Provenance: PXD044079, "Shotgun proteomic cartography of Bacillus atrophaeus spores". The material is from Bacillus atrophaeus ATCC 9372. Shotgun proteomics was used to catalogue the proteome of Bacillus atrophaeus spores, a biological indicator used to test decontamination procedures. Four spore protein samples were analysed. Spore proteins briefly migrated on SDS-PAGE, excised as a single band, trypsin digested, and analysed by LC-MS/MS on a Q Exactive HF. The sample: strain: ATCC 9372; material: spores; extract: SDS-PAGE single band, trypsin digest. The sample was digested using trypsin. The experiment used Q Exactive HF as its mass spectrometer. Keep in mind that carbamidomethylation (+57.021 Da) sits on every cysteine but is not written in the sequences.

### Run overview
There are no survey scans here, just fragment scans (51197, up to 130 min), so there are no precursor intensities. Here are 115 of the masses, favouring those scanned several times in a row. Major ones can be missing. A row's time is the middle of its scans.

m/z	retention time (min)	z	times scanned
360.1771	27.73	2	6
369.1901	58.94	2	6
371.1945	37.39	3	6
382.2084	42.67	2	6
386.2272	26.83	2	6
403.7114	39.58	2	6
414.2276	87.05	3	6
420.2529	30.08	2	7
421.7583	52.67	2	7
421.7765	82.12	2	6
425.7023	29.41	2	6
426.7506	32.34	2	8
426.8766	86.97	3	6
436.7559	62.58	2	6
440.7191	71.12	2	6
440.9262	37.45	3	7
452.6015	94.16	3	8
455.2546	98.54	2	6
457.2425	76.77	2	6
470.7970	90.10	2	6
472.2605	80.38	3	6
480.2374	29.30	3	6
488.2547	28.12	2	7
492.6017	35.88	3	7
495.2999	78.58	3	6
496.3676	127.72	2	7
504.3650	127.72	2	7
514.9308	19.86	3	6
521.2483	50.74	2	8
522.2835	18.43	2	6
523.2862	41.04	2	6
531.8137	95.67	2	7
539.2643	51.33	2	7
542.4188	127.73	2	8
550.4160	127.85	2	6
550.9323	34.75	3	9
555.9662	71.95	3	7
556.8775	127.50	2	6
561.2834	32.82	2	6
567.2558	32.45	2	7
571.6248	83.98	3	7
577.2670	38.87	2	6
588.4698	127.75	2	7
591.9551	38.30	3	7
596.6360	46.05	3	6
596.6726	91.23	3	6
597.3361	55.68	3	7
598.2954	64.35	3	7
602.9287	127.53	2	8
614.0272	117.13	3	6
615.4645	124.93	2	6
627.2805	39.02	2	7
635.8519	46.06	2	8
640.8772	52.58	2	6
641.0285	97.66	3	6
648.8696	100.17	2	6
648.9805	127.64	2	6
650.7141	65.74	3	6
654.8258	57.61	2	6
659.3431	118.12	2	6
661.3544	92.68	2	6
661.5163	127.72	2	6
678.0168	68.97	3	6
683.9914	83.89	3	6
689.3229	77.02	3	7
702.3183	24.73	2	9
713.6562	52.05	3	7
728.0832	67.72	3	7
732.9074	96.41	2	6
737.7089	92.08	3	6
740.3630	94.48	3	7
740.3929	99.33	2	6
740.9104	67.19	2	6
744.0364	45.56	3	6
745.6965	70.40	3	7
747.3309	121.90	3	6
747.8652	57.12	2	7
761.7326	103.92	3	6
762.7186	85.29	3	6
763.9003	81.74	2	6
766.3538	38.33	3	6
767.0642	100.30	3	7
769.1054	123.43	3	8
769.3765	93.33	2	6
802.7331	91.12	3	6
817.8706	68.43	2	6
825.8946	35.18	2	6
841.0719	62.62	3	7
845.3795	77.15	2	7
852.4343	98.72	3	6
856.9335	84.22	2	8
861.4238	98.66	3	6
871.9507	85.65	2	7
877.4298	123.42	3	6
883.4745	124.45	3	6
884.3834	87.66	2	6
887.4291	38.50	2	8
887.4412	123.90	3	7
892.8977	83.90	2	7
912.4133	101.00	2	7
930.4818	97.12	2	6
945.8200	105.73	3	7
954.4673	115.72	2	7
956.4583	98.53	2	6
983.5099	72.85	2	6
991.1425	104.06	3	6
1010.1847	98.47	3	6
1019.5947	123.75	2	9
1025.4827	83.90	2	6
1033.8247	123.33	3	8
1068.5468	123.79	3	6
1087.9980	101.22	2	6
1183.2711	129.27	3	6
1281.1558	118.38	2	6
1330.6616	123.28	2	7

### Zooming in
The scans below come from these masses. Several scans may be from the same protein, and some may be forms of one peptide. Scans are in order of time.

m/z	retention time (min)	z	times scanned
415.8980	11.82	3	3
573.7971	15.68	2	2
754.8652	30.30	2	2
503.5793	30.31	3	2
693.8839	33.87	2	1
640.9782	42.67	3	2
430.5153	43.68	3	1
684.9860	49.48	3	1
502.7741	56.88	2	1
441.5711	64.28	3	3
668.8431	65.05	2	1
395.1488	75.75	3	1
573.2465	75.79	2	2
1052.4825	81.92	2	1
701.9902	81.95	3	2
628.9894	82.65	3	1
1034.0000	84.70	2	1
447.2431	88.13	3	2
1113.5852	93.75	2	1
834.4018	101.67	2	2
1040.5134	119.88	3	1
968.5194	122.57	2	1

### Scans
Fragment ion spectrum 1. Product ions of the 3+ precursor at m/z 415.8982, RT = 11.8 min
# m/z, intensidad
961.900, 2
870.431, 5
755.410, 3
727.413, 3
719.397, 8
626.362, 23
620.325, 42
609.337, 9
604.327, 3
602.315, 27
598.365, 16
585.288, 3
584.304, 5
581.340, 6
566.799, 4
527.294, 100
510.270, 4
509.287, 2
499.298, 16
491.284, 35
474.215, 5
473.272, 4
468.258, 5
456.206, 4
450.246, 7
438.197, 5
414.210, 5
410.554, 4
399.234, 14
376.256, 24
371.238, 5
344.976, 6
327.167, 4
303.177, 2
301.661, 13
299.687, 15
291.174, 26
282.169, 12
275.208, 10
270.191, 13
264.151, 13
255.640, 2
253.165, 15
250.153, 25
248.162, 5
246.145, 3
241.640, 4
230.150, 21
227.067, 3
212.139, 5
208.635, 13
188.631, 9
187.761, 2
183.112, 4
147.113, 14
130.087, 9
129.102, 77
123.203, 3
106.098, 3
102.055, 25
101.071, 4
Explained peaks: immonium Q (101.07); immonium E (102.06); y1-H2O (129.10); y1-NH3 (130.09); y1 (147.11); y3++ (188.63); TK-H2O internal (212.14); TK internal (230.15); y4++ (246.15); b2-NH3 (253.17); b4-NH3++ (255.64); b4++ (264.15); b2 (270.19); y2 (275.21); y5-H2O++ (301.66); a3 (371.24); y3 (376.26); b3 (399.23); REQ internal (414.21); y4-H2O (473.27); y4 (491.28); a4 (499.30); b4-H2O (509.29); b4-NH3 (510.27); b4 (527.29); y9++ (566.80); a5 (598.37); y5-H2O (602.32); b5-NH3 (609.34); y5 (620.33); b5 (626.36); y6 (719.40); a6 (727.41); b6 (755.41); b7 (870.43)
Call: LREQVEDTKK
Chance of being right: 0.99

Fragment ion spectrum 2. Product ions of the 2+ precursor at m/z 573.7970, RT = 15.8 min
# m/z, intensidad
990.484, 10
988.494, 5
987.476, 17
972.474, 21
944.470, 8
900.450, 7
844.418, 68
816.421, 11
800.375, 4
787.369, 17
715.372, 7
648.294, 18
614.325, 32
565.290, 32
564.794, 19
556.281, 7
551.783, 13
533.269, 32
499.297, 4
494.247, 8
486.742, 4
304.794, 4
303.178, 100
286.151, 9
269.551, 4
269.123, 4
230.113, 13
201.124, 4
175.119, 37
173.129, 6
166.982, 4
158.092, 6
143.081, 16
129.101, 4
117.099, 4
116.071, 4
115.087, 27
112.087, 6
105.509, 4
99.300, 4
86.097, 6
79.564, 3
Explained peaks: immonium L/I (86.10); immonium R-NH3 (112.09); a2 (115.09); b2 (143.08); y1-NH3 (158.09); SL-CO internal (173.13); y1 (175.12); SL internal (201.12); b3 (230.11); y2-NH3 (286.15); y2 (303.18); b9++ (486.74); y8-NH3++ (494.25); b5 (499.30); y4 (533.27); precursor-H2O++ (564.79); b6 (614.33); y5 (648.29); b7 (715.37); y6-NH3 (787.37); a8 (816.42); b8 (844.42); y7-NH3 (900.45); b9 (972.47); y8-NH3 (987.48)
Call: AASLRDTEQR
Chance of being right: 0.99

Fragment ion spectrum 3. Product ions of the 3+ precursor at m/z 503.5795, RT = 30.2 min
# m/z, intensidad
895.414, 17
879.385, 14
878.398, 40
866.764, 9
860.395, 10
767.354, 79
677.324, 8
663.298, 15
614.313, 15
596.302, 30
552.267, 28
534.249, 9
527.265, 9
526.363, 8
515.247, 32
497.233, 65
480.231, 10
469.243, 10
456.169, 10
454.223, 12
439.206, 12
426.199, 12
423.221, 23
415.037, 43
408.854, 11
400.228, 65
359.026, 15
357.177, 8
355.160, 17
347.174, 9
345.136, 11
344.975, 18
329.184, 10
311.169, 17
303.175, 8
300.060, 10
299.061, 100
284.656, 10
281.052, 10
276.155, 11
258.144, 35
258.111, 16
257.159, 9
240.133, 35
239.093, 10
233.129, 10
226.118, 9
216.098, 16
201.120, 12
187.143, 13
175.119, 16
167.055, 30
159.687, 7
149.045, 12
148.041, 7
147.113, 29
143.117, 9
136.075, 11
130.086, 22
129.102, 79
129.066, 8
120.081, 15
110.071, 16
Explained peaks: immonium F (120.08); y1-H2O (129.10); y1-NH3 (130.09); y1 (147.11); QS internal (216.10); b2-H2O (240.13); b2 (258.14); y2 (276.16); b3-H2O (355.16); DAAV internal (357.18); y3 (423.22); b4-H2O (426.20); y7-H2O++ (439.21); b5-H2O (497.23); b5 (515.25); y4-H2O (534.25); y4 (552.27); b6-H2O (596.30); b6 (614.31); y5-NH3 (663.30); y6 (767.35); y7 (895.41)
Call: EKDAAVQSQEFEK
Chance of being right: 0.99

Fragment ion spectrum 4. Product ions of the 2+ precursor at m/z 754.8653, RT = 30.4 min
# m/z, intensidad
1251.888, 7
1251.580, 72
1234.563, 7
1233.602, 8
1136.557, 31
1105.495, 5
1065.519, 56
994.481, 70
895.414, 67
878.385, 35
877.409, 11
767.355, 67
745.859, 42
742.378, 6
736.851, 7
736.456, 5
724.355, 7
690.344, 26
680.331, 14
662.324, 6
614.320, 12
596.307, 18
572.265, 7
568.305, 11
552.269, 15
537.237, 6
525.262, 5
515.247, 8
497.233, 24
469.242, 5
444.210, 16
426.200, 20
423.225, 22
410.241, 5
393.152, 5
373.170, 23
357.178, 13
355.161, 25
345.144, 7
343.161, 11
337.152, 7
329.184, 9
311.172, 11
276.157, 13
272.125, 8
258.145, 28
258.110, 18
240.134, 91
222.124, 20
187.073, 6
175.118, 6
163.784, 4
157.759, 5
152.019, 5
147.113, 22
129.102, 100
Same neutral mass as scan 3, in a different charge state and at about the same time. The peaks in common include scan 3's b5, b6, y1, y2, y3, y4, y6 and y7.
Explained peaks: y1-H2O (129.10); y1 (147.11); DA internal (187.07); b2-H2O (240.13); QE internal (258.11); b2 (258.15); y2 (276.16); SQE internal (345.14); b3-H2O (355.16); DAAV internal (357.18); b3 (373.17); y3 (423.23); b4-H2O (426.20); b4 (444.21); b5-H2O (497.23); b5 (515.25); y4 (552.27); b6-H2O (596.31); b6 (614.32); y5-H2O (662.32); y5 (680.33); y12++ (690.34); b7-H2O (724.36); b7 (742.38); precursor-H2O++ (745.86); y6 (767.36); y7-H2O (877.41); y7-NH3 (878.39); y7 (895.41); y8 (994.48); y9 (1065.52); y10 (1136.56); y11-NH3 (1234.56); y11 (1251.58)
Call: EKDAAVQSQEFEK
Chance of being right: 0.99

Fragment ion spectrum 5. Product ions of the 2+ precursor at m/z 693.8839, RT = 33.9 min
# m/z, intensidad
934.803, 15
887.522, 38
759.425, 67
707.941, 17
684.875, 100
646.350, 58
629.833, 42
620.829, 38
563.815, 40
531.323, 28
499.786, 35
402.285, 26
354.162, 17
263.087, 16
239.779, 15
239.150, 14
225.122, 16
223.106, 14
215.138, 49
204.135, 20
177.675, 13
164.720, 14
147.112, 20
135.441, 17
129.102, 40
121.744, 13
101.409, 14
Explained peaks: y1-H2O (129.10); y1 (147.11); a2 (215.14); b2-H2O (225.12); b3-H2O (354.16); y3 (402.29); y8-NH3++ (499.79); y4 (531.32); y9-H2O++ (563.82); b10++ (620.83); y5 (646.35); precursor-H2O++ (684.88); y6 (759.43); y7 (887.52)
Call: ELEQKLDEVRK
Chance of being right: 0.99

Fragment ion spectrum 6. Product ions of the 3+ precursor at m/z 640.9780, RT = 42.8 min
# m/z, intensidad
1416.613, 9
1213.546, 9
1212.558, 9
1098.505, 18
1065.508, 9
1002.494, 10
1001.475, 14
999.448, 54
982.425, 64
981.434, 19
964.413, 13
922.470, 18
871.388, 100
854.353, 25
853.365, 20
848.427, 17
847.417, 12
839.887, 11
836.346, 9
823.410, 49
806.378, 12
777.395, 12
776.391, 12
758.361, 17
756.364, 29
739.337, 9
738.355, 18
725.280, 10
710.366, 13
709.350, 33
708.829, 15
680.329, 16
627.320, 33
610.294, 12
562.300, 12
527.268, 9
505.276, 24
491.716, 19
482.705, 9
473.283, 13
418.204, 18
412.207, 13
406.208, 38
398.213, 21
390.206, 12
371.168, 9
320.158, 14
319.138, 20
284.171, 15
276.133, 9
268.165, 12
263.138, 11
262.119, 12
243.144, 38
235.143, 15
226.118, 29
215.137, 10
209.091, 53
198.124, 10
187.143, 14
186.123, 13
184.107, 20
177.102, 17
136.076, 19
Explained peaks: immonium Y (136.08); b2-NH3 (226.12); YV-CO internal (235.14); b2 (243.14); FN internal (262.12); YV internal (263.14); y2 (284.17); GFN internal (319.14); YVG internal (320.16); y3 (398.21); b3 (406.21); b7++ (412.21); y8-NH3++ (491.72); b4 (505.28); b5 (562.30); y5-NH3 (610.29); y5 (627.32); y12++ (708.83); y6-H2O (738.36); y6-NH3 (739.34); y6 (756.36); y13++ (758.36); b7-NH3 (806.38); b7 (823.41); y14++ (839.89); y7-NH3 (854.35); y7 (871.39); b8 (922.47); y8-H2O (981.43); y8-NH3 (982.43); y8 (999.45); y9 (1098.51); y10 (1212.56)
Call: NKYVGFNVQDETQNHK
Chance of being right: 0.99

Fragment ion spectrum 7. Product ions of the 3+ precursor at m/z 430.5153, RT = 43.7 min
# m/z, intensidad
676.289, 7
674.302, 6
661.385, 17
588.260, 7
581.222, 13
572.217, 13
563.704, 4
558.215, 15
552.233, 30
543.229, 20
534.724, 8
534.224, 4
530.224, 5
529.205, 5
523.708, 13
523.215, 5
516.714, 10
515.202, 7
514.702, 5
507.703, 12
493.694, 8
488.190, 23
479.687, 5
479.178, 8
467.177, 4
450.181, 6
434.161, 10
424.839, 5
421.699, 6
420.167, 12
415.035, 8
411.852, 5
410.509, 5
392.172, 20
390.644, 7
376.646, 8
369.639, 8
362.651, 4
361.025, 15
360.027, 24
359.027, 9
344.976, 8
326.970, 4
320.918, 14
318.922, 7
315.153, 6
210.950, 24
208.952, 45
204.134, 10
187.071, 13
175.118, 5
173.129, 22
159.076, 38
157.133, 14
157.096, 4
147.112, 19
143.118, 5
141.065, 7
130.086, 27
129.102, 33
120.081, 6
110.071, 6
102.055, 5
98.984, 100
Explained peaks: immonium E (102.06); immonium F (120.08); y1-H2O (129.10); y1-NH3 (130.09); y1 (147.11); a2 (159.08); b2 (187.07); y10+++ (392.17); precursor-NH3+++ (424.84); y7++ (467.18); y8-H2O++ (507.70); y8++ (516.71); y9-H2O++ (543.23); y9++ (552.23)
Call: DAAVQSQEFEK and a calcium ion in place of two protons (+37.947 Da), position not fixed by the fragments
Chance of being right: 0.40

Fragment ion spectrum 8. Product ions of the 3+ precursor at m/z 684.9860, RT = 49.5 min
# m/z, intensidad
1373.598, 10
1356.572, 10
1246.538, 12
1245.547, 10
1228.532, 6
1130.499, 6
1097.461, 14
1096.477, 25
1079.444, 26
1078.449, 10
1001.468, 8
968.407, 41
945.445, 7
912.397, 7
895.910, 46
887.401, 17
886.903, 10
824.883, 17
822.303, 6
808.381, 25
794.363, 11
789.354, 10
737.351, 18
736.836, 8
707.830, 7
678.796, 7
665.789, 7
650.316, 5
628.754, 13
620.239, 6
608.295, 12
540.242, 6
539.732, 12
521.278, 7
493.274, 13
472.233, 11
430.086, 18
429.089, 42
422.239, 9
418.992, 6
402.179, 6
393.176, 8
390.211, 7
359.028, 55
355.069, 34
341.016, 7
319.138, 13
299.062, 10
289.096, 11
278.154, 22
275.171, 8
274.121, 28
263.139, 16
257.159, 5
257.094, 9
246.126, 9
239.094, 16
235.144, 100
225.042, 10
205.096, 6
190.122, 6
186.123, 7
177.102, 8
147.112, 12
Explained peaks: y1 (147.11); a2 (235.14); b2 (263.14); y2 (278.15); GFN internal (319.14); y3 (393.18); y4 (521.28); y11-NH3++ (678.80); y12++ (736.84); y15-H2O++ (886.90); y15-NH3++ (887.40); y15++ (895.91); y16++ (945.45); y8 (1001.47); y10-NH3 (1228.53); y10 (1245.55); y11-NH3 (1356.57); y11 (1373.60)
Call: YVGFNVQDETQNHKDMK
Chance of being right: 0.99
Probably co-isolated: LCQCAEDAFQK (2+), giving b2 (274.12); y2 (275.17); b3 (402.18); y3 (422.24); y4 (493.27); y7 (808.38); y8 (968.41)

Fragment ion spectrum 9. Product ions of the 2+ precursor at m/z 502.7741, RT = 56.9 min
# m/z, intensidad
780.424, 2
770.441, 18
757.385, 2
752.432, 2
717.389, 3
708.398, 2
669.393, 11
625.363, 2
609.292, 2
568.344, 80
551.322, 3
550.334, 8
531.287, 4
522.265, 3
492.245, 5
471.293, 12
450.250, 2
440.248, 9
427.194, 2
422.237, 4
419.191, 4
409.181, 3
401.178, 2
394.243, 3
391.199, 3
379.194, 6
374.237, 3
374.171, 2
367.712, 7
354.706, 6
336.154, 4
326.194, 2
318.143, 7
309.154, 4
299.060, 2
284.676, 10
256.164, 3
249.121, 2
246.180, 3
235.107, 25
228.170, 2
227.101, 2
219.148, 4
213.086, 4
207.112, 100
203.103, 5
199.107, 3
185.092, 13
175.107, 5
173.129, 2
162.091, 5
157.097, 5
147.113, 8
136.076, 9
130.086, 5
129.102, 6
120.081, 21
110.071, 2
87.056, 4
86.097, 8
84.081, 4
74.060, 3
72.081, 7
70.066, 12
Explained peaks: immonium P (70.07); immonium T (74.06); immonium K-NH3 (84.08); immonium L/I (86.10); immonium N (87.06); immonium F (120.08); y1-H2O (129.10); y1-NH3 (130.09); y1 (147.11); TT-CO internal (175.11); TT-H2O internal (185.09); TP internal (199.11); TT internal (203.10); a2 (207.11); b2 (235.11); FT internal (249.12); y5++ (284.68); PPN internal (309.15); b3-H2O (318.14); y6-H2O++ (326.19); b3 (336.15); y3 (374.24); b4-H2O (419.19); PPNL internal (422.24); y8-H2O++ (450.25); y4 (471.29); y5-NH3 (551.32); y5 (568.34); y6 (669.39); y7-H2O (752.43); y7 (770.44)
Call: SFTTPPNLK
Chance of being right: 0.99

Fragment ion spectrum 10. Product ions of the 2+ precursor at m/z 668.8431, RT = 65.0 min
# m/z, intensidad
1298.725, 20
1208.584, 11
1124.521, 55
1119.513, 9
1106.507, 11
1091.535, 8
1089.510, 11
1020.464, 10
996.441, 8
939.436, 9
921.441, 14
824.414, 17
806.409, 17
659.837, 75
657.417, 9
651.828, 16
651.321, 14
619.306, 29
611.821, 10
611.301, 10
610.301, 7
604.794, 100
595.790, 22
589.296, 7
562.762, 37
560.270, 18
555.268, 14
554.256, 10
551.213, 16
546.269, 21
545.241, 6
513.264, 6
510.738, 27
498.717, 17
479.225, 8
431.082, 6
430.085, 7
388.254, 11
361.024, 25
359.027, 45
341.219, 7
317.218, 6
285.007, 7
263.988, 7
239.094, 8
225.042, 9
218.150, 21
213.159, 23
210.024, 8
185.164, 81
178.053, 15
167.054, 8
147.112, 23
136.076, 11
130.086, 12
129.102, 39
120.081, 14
Explained peaks: y1-H2O (129.10); y1-NH3 (130.09); y1 (147.11); a2 (185.16); b2 (213.16); y2 (218.15); y3 (317.22); AVVA internal (341.22); y4 (388.25); b5 (513.26); y11-NH3++ (554.26); y11++ (562.76); y12-H2O++ (610.30); y12++ (619.31); precursor-H2O++ (659.84); y8-H2O (806.41); y8 (824.41); y9-H2O (921.44); y9 (939.44); b10 (1020.46); y11-H2O (1106.51); y11 (1124.52)
Call: VIGQDEAVVAVAK, carrying a calcium ion in place of two protons (+37.947 Da) at an undetermined site
Chance of being right: 0.90

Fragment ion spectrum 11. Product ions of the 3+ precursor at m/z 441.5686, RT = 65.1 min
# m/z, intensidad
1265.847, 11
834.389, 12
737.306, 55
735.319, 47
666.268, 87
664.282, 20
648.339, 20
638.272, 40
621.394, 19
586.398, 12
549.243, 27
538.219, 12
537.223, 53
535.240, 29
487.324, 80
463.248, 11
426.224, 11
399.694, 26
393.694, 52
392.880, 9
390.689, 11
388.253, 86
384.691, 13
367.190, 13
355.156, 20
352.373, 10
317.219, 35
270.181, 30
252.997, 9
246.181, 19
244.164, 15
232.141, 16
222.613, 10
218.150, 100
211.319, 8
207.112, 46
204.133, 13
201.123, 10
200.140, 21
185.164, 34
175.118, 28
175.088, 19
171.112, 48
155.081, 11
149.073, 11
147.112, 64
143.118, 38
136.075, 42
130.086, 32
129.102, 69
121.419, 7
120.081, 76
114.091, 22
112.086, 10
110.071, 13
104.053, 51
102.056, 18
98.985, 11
Compared with scan 10, the neutral mass is about 13.99 Da lighter. The peaks in common include scan 10's y1, y2, y3 and y4.
Explained peaks: immonium E (102.06); y1-H2O (129.10); y1-NH3 (130.09); IG-CO internal (143.12); y1 (147.11); IG internal (171.11); a2 (185.16); y2-H2O (200.14); y2-NH3 (201.12); y2 (218.15); y5++ (244.16); b3 (270.18); y3 (317.22); y4 (388.25); y5 (487.32); b5 (537.22); y6 (586.40); a6 (638.27); b6 (666.27); b7 (737.31)
Call: VIGQDEAVVAVAK + an aluminium ion in place of three protons (+23.958 Da) (site open)
Chance of being right: 0.90

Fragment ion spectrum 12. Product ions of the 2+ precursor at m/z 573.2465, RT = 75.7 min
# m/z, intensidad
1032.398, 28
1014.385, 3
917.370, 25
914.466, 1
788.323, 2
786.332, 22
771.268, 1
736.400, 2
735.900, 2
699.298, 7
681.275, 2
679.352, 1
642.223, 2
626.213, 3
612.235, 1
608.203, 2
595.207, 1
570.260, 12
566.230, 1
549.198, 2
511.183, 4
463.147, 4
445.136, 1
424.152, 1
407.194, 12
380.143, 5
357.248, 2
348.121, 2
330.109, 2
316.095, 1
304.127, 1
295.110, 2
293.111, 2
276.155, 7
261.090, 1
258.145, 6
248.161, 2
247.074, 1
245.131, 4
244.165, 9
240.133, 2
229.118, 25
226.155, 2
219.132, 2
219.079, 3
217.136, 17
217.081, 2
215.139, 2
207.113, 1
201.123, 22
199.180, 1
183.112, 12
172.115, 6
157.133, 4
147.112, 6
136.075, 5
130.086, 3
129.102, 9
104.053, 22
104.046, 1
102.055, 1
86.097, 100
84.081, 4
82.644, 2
Explained peaks: immonium K-NH3 (84.08); immonium L/I (86.10); immonium E (102.06); immonium M (104.05); y1-H2O (129.10); y1-NH3 (130.09); immonium Y (136.08); y1 (147.11); a2 (201.12); SE internal (217.08); MS internal (219.08); b2 (229.12); DM internal (247.07); y2-H2O (258.15); ME internal (261.09); y2 (276.16); EY internal (293.11); YM internal (295.11); MSE-H2O internal (330.11); MSE internal (348.12); SEY internal (380.14); y3 (407.19); EYM internal (424.15); DMSE internal (463.15); MSEY internal (511.18); y4 (570.26); y5 (699.30); y6 (786.33); y7 (917.37); y8-H2O (1014.39); y8 (1032.40)
Call: IDMSEYMEK
Chance of being right: 0.85
Other possibilities: LDMSEYMEK (confidence 0.15)
Leucine and isoleucine cannot be told apart here.

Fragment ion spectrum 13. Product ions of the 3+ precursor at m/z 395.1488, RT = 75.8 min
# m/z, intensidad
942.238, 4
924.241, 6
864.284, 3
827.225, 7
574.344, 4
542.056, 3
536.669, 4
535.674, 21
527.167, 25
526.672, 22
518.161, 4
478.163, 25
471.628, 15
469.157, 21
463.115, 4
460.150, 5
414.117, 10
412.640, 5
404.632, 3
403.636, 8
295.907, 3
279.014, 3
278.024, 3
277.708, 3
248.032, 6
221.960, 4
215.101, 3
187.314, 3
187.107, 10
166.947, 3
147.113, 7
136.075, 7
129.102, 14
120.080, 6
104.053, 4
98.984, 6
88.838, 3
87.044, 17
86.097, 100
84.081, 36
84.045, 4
Explained peaks: immonium E-H2O (84.05); immonium K-NH3 (84.08); immonium L/I (86.10); immonium M (104.05); y1-H2O (129.10); immonium Y (136.08); y1 (147.11); y6-H2O++ (403.64); y6++ (412.64); y7-H2O++ (469.16); y7++ (478.16); y8-H2O++ (526.67); y8-NH3++ (527.17); y8++ (535.67)
Call: IDMSEYMEK and a calcium ion in place of two protons (+37.947 Da), position not fixed by the fragments
Chance of being right: 0.80
Other possibilities: LDMSEYMEK and a calcium ion in place of two protons (+37.947 Da), position not fixed by the fragments (confidence 0.10)
Leucine and isoleucine cannot be told apart here.

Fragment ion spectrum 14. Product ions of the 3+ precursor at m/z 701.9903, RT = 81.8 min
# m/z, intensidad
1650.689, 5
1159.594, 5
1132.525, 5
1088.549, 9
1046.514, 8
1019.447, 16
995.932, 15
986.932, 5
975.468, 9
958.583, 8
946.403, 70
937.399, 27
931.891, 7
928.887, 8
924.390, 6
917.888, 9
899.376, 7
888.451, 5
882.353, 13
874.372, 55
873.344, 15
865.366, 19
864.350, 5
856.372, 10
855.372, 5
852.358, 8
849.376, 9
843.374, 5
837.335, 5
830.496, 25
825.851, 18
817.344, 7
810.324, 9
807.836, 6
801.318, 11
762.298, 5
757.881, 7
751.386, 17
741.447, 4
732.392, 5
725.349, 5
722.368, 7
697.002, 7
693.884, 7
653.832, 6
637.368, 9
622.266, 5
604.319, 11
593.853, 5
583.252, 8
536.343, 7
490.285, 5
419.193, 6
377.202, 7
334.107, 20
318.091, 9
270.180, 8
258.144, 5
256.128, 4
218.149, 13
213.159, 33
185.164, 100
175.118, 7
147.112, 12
Explained peaks: y1 (147.11); a2 (185.16); b2 (213.16); y2-H2O (258.14); b3 (270.18); y3 (377.20); y4 (490.29); y7 (732.39); y15-NH3++ (817.34); y15++ (825.85); y16-H2O++ (865.37); y16++ (874.37); y8-NH3 (882.35); y8 (899.38); y17++ (917.89); y18-H2O++ (937.40); y18++ (946.40); y19-H2O++ (986.93); y19++ (995.93); y15 (1650.69)
Call: LVGSPPGYVGYDEGGQLTEK, carrying a calcium ion in place of two protons (+37.947 Da) at an undetermined site
Chance of being right: 0.90

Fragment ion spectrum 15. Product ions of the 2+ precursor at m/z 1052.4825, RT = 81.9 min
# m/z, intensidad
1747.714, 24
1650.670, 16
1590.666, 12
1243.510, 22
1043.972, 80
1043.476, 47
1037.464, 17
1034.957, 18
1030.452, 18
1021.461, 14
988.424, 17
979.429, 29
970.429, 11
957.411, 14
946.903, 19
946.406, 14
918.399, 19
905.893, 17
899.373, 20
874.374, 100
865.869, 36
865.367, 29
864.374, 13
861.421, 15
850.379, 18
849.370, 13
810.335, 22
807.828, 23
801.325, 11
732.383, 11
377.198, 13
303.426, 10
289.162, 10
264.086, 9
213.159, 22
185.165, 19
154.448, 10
Explained peaks: a2 (185.17); b2 (213.16); y3 (377.20); y7 (732.38); y8 (861.42); y16-H2O++ (865.37); y16-NH3++ (865.87); y16++ (874.37); y18++ (946.41); y18++ M+1 (946.90); precursor-H2O++ (1043.48); precursor-NH3++ (1043.97); b12 (1243.51); y15 (1650.67); y16 (1747.71)
Call: LVGSPPGYVGYDEGGQLTEK, carrying a calcium ion in place of two protons (+37.947 Da) at an undetermined site
Chance of being right: 0.40

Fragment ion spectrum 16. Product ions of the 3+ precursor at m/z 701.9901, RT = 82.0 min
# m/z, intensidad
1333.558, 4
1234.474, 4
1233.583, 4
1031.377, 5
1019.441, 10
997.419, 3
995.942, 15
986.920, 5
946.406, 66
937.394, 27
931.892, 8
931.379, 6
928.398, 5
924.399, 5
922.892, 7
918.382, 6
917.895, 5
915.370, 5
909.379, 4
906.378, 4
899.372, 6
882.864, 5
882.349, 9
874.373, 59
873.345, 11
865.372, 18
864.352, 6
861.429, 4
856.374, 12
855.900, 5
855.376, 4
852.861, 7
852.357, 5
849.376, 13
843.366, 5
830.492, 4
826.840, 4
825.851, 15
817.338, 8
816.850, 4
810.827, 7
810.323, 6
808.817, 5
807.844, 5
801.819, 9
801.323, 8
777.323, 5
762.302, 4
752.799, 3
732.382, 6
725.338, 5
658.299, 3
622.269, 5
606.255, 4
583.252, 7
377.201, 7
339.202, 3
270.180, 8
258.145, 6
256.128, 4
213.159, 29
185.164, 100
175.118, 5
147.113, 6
The same precursor as scan 14 and at about the same time. A modification may sit on another residue here, which would move the fragments between the two sites. Shared peaks include scan 14's y1, y3, y7, y15++, y16++, y17++, y18++ and y19++.
Explained peaks: y1 (147.11); a2 (185.16); b2 (213.16); y2-H2O (258.15); b3 (270.18); b4-H2O (339.20); y3 (377.20); y7 (732.38); y14++ (777.32); y15-H2O++ (816.85); y15-NH3++ (817.34); y15++ (825.85); y8 (861.43); y16-H2O++ (865.37); y16++ (874.37); y17-NH3++ (909.38); y17++ (917.90); y18-H2O++ (937.39); y18++ (946.41); y19-H2O++ (986.92); y19++ (995.94); y11 (1234.47); y12 (1333.56)
Call: LVGSPPGYVGYDEGGQLTEK plus a calcium ion in place of two protons (+37.947 Da), site not determined
Chance of being right: 0.90

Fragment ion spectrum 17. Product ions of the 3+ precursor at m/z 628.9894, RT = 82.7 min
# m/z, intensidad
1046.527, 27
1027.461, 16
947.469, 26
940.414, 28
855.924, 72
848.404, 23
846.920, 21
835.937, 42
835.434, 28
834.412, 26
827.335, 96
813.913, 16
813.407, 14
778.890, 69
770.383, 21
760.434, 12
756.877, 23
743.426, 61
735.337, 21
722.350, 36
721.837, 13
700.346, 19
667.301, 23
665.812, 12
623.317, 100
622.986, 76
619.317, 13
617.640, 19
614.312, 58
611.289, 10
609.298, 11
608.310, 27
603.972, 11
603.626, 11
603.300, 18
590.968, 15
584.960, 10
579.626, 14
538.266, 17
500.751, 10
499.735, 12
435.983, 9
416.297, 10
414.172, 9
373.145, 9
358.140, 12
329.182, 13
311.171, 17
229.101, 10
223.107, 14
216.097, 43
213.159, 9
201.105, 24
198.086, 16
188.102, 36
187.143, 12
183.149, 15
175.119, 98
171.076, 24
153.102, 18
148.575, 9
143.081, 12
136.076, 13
Explained peaks: y1 (175.12); a2 (188.10); b2-H2O (198.09); b2 (216.10); b3-H2O (311.17); b3 (329.18); y3 (416.30); precursor-H2O+++ (622.99); precursor-NH3+++ (623.32); y12++ (665.81); y13++ (722.35); y14-NH3++ (770.38); y14++ (778.89); y15++ (835.43); y15++ M+1 (835.94); b16-H2O++ (846.92); b16++ (855.92)
Call: NTILIMTSNVGASELKR + a calcium ion in place of two protons (+37.947 Da) (site open)
Chance of being right: 0.40

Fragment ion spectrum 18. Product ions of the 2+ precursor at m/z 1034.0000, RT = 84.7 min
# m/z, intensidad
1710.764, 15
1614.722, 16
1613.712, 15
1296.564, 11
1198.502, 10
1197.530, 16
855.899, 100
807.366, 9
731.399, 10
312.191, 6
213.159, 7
Compared with scan 16, the neutral mass is about 36.96 Da lighter. Recurring here: that scan's b2. Moved by the same mass, divided by the ion's charge: that scan's y11 to 1197.53, y15++ to 807.37, y16++ to 855.90.
Explained peaks: b2 (213.16); y15++ (807.37); y16++ (855.90); y11 (1197.53); y12 (1296.56); y15 (1613.71); y15 M+1 (1614.72); y16 (1710.76)
Call: LVGSPPGYVGYDEGGQ(deam)LTEK
Chance of being right: 0.50

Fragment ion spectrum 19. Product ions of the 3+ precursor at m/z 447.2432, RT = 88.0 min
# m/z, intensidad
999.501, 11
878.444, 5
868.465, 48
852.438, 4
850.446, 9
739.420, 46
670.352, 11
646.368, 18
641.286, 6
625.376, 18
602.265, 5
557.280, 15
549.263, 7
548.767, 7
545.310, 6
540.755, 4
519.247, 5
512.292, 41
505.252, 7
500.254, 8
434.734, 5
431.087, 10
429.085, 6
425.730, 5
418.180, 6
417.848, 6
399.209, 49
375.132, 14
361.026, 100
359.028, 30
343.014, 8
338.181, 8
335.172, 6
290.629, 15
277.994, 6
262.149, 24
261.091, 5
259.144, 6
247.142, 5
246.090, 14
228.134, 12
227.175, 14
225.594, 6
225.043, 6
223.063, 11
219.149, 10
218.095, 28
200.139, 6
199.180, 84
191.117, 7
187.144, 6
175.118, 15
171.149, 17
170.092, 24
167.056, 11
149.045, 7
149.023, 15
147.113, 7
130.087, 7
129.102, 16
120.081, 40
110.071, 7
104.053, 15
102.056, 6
Explained peaks: immonium E (102.06); immonium M (104.05); immonium H (110.07); y1 (175.12); a2 (199.18); LN-CO internal (200.14); NM-CO internal (218.10); b2 (227.18); LN internal (228.13); NM internal (246.09); ME internal (261.09); y2 (262.15); LHS internal (338.18); NME internal (375.13); y3 (399.21); y7-H2O++ (425.73); y7++ (434.73); y8++ (500.25); y4 (512.29); y9-NH3++ (548.77); y9++ (557.28); y5 (625.38); y6 (739.42); y7-H2O (850.45); y7 (868.47); y8 (999.50)
Call: LLNMENLLHSR
Chance of being right: 0.99

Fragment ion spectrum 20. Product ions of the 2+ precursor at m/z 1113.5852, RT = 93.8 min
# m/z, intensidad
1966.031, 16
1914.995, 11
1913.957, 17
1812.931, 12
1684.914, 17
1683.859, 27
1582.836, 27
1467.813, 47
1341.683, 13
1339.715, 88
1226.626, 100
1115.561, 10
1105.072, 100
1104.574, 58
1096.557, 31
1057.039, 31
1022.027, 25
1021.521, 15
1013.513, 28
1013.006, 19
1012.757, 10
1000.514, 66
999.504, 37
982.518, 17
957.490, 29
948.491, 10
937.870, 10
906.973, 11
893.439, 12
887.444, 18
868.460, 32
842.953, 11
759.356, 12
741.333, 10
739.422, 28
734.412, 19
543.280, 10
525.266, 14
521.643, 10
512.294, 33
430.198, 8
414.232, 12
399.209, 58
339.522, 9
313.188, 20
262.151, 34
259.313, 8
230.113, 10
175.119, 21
Against scan 19, this peptide measures about 886.45 Da heavier. The peaks in common include that scan's y1, y2, y3, y4, y6, y7 and y8.
Explained peaks: y1 (175.12); QT internal (230.11); y2 (262.15); b3 (313.19); y3 (399.21); b4 (414.23); y4 (512.29); b5-H2O (525.27); b5 (543.28); y12++ (734.41); y6 (739.42); b7-H2O (741.33); b7 (759.36); y7 (868.46); b8 (887.44); y15++ (906.97); y16-H2O++ (948.49); y16++ (957.49); b9-H2O (982.52); y8 (999.50); b9 (1000.51); y17-NH3++ (1013.01); y17-NH3++ M+1 (1013.51); y17++ (1021.52); y17++ M+1 (1022.03); y18++ (1057.04); precursor-H2O++ (1104.57); precursor-NH3++ (1105.07); y10 (1226.63); y11 (1339.72); b12-NH3 (1341.68); y12 (1467.81); y13 (1582.84); y14 (1683.86); y15 (1812.93); y16 (1913.96)
Call: IAQTETDKLLNMENLLHSR
Chance of being right: 0.99

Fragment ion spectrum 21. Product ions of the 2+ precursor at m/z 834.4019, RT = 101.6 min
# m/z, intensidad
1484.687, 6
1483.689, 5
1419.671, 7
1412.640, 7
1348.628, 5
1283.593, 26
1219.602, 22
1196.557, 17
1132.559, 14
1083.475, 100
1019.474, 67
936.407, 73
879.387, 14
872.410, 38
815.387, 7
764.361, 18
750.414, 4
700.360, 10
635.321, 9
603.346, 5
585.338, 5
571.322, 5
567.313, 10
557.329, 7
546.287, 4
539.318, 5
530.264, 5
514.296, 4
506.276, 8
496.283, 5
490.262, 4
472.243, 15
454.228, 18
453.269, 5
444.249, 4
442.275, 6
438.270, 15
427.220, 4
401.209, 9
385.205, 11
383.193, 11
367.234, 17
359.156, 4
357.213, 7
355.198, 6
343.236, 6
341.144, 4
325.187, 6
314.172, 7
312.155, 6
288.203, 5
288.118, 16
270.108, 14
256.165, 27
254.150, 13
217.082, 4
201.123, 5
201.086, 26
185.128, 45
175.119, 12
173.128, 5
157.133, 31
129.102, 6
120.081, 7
Explained peaks: immonium F (120.08); a2 (157.13); SI-CO internal (173.13); y1 (175.12); b2 (185.13); AE internal (201.09); SI internal (201.12); ES internal (217.08); b3 (256.17); AES-H2O internal (270.11); AES internal (288.12); y2 (288.20); LAE internal (314.17); a4 (357.21); b4 (385.21); y4-CH4SO (442.28); b5-H2O (454.23); b5 (472.24); y4 (506.28); b6-H2O (567.31); y5-CH4SO (571.32); y5 (635.32); y6-CH4SO (700.36); y6 (764.36); y7-CH4SO (815.39); y8-CH4SO (872.41); y7 (879.39); y8 (936.41); y9-CH4SO (1019.47); y9 (1083.48); y10-CH4SO (1132.56); y10 (1196.56); y11-CH4SO (1219.60); y11 (1283.59); y12-CH4SO (1348.63); y12 (1412.64); y13-CH4SO (1419.67)
Call: ALAESIFGDEEAM(ox)IR
Chance of being right: 0.99

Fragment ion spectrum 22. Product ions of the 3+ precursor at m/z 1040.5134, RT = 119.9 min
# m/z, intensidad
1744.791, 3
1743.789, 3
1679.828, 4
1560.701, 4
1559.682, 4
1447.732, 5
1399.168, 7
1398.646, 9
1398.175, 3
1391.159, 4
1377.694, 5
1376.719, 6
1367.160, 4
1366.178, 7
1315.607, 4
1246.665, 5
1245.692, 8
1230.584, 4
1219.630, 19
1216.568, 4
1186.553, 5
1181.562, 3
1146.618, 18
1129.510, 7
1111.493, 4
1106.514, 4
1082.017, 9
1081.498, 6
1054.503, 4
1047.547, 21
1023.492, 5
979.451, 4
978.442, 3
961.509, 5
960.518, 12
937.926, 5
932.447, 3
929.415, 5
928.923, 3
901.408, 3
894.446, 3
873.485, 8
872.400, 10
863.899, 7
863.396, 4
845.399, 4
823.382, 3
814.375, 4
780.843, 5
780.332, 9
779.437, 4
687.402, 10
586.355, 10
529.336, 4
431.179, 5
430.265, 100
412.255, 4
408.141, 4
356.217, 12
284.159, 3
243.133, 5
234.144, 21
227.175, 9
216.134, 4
Explained peaks: y2-H2O (216.13); y2 (234.14); PVS internal (284.16); y4-H2O (412.26); y4 (430.27); SVED internal (431.18); y5 (529.34); y6 (586.36); y7 (687.40); b14++ (780.33); b7 (814.38); b16-H2O++ (863.40); b16-NH3++ (863.90); b16++ (872.40); y8 (873.49); y17-NH3++ (894.45); b8 (901.41); b17-H2O++ (928.92); b17-NH3++ (929.42); b17++ (937.93); y9 (960.52); b18-H2O++ (978.44); y10 (1047.55); b10-H2O (1111.49); b10 (1129.51); y11 (1146.62); y12 (1245.69); b12 (1315.61); y13 (1376.72); b14 (1559.68); b16 (1743.79); b16 M+1 (1744.79)
Call: EKQGQENSEVSVEDIAMVVSSWTGVPVSK
Chance of being right: 0.99

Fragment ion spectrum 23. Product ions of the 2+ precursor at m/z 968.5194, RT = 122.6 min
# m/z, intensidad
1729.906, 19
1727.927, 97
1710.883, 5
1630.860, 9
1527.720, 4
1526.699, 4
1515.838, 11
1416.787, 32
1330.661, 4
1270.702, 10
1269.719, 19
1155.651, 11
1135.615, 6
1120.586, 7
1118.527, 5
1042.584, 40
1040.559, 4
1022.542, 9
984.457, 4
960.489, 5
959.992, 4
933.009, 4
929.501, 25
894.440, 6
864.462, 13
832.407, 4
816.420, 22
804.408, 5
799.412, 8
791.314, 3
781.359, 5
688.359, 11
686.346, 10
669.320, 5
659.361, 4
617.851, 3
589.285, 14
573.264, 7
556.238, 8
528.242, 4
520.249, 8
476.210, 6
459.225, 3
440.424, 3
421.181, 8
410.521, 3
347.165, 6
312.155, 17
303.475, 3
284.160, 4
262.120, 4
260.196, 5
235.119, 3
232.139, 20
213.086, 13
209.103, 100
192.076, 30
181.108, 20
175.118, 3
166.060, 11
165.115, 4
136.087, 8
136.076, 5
Explained peaks: y1 (175.12); a2 (181.11); b2 (209.10); PD internal (213.09); y2 (232.14); HP internal (235.12); PDV internal (312.16); y3 (347.17); b4 (421.18); PDVF internal (459.23); y4 (476.21); b5 (520.25); PDVFN internal (573.26); y5 (589.29); PDVFNI internal (686.35); y6 (688.36); b7 (781.36); y7 (816.42); y15++ (864.46); b8 (894.44); y8 (929.50); y16++ (933.01); precursor-NH3++ (959.99); precursor-NH3++ M+1 (960.49); y9 (1042.58); y10 (1155.65); y11 (1269.72); y12 (1416.79); y13 (1515.84); y14 (1630.86); y15-NH3 (1710.88); y15 (1727.93)
Call: AHPDVFNILLQVLEDGR
Chance of being right: 0.99

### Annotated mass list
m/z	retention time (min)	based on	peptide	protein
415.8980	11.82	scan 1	LREQVEDTKK	ClpC (A0ABN3ZFB9)
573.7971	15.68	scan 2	AASLRDTEQR	ClpC (A0ABN3ZFB9)
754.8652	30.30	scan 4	EKDAAVQSQEFEK	ClpC (A0ABN3ZFB9)
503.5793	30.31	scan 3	EKDAAVQSQEFEK	ClpC (A0ABN3ZFB9)
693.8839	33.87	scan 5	ELEQKLDEVRK	ClpC (A0ABN3ZFB9)
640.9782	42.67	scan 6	NKYVGFNVQDETQNHK	ClpC (A0ABN3ZFB9)
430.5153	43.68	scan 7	DAAVQSQEFEK and a calcium ion in place of two protons (+37.947 Da), position not fixed by the fragments (only a guess)	ClpC (A0ABN3ZFB9), if the peptide is right
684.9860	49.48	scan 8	YVGFNVQDETQNHKDMK	ClpC (A0ABN3ZFB9)
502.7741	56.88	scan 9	SFTTPPNLK	ClpC (A0ABN3ZFB9)
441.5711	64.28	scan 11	VIGQDEAVVAVAK plus an aluminium ion in place of three protons (+23.958 Da), site not determined	ClpC (A0ABN3ZFB9)
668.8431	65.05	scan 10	VIGQDEAVVAVAK, carrying a calcium ion in place of two protons (+37.947 Da) at an undetermined site	ClpC (A0ABN3ZFB9)
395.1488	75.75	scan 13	IDMSEYMEK plus a calcium ion in place of two protons (+37.947 Da), site not determined (I or L uncertain)	ClpC (A0ABN3ZFB9)
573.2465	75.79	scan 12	IDMSEYMEK	ClpC (A0ABN3ZFB9)
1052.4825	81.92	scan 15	LVGSPPGYVGYDEGGQLTEK with a calcium ion in place of two protons (+37.947 Da) (unlocalised) (only a guess)	ClpC (A0ABN3ZFB9), if the peptide is right
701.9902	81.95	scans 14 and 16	LVGSPPGYVGYDEGGQLTEK plus a calcium ion in place of two protons (+37.947 Da), site not determined	ClpC (A0ABN3ZFB9)
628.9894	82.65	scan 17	NTILIMTSNVGASELKR and a calcium ion in place of two protons (+37.947 Da), position not fixed by the fragments (only a guess)	ClpC (A0ABN3ZFB9), if the peptide is right
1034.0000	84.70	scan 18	LVGSPPGYVGYDEGGQ(deam)LTEK (uncertain)	ClpC (A0ABN3ZFB9), if the peptide is right
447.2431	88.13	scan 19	LLNMENLLHSR	ClpC (A0ABN3ZFB9)
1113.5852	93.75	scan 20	IAQTETDKLLNMENLLHSR	ClpC (A0ABN3ZFB9)
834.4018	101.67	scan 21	ALAESIFGDEEAM(ox)IR	ClpC (A0ABN3ZFB9)
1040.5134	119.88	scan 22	EKQGQENSEVSVEDIAMVVSSWTGVPVSK	ClpC (A0ABN3ZFB9)
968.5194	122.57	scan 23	AHPDVFNILLQVLEDGR	ClpC (A0ABN3ZFB9)

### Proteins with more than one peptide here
- Scans 1, 2, 3, 4, 5, 6, 8, 9, 10, 11, 12, 13, 14, 16, 19, 20, 21, 22 and 23: 15 peptides of ClpC (BATR1942_19040, A0ABN3ZFB9). These scans cover residues 406-458, 462-522, 557-580, 586-605, 622-638 and 668-686 of its 812 residues. Scans 7, 15, 17 and 18 may belong here too.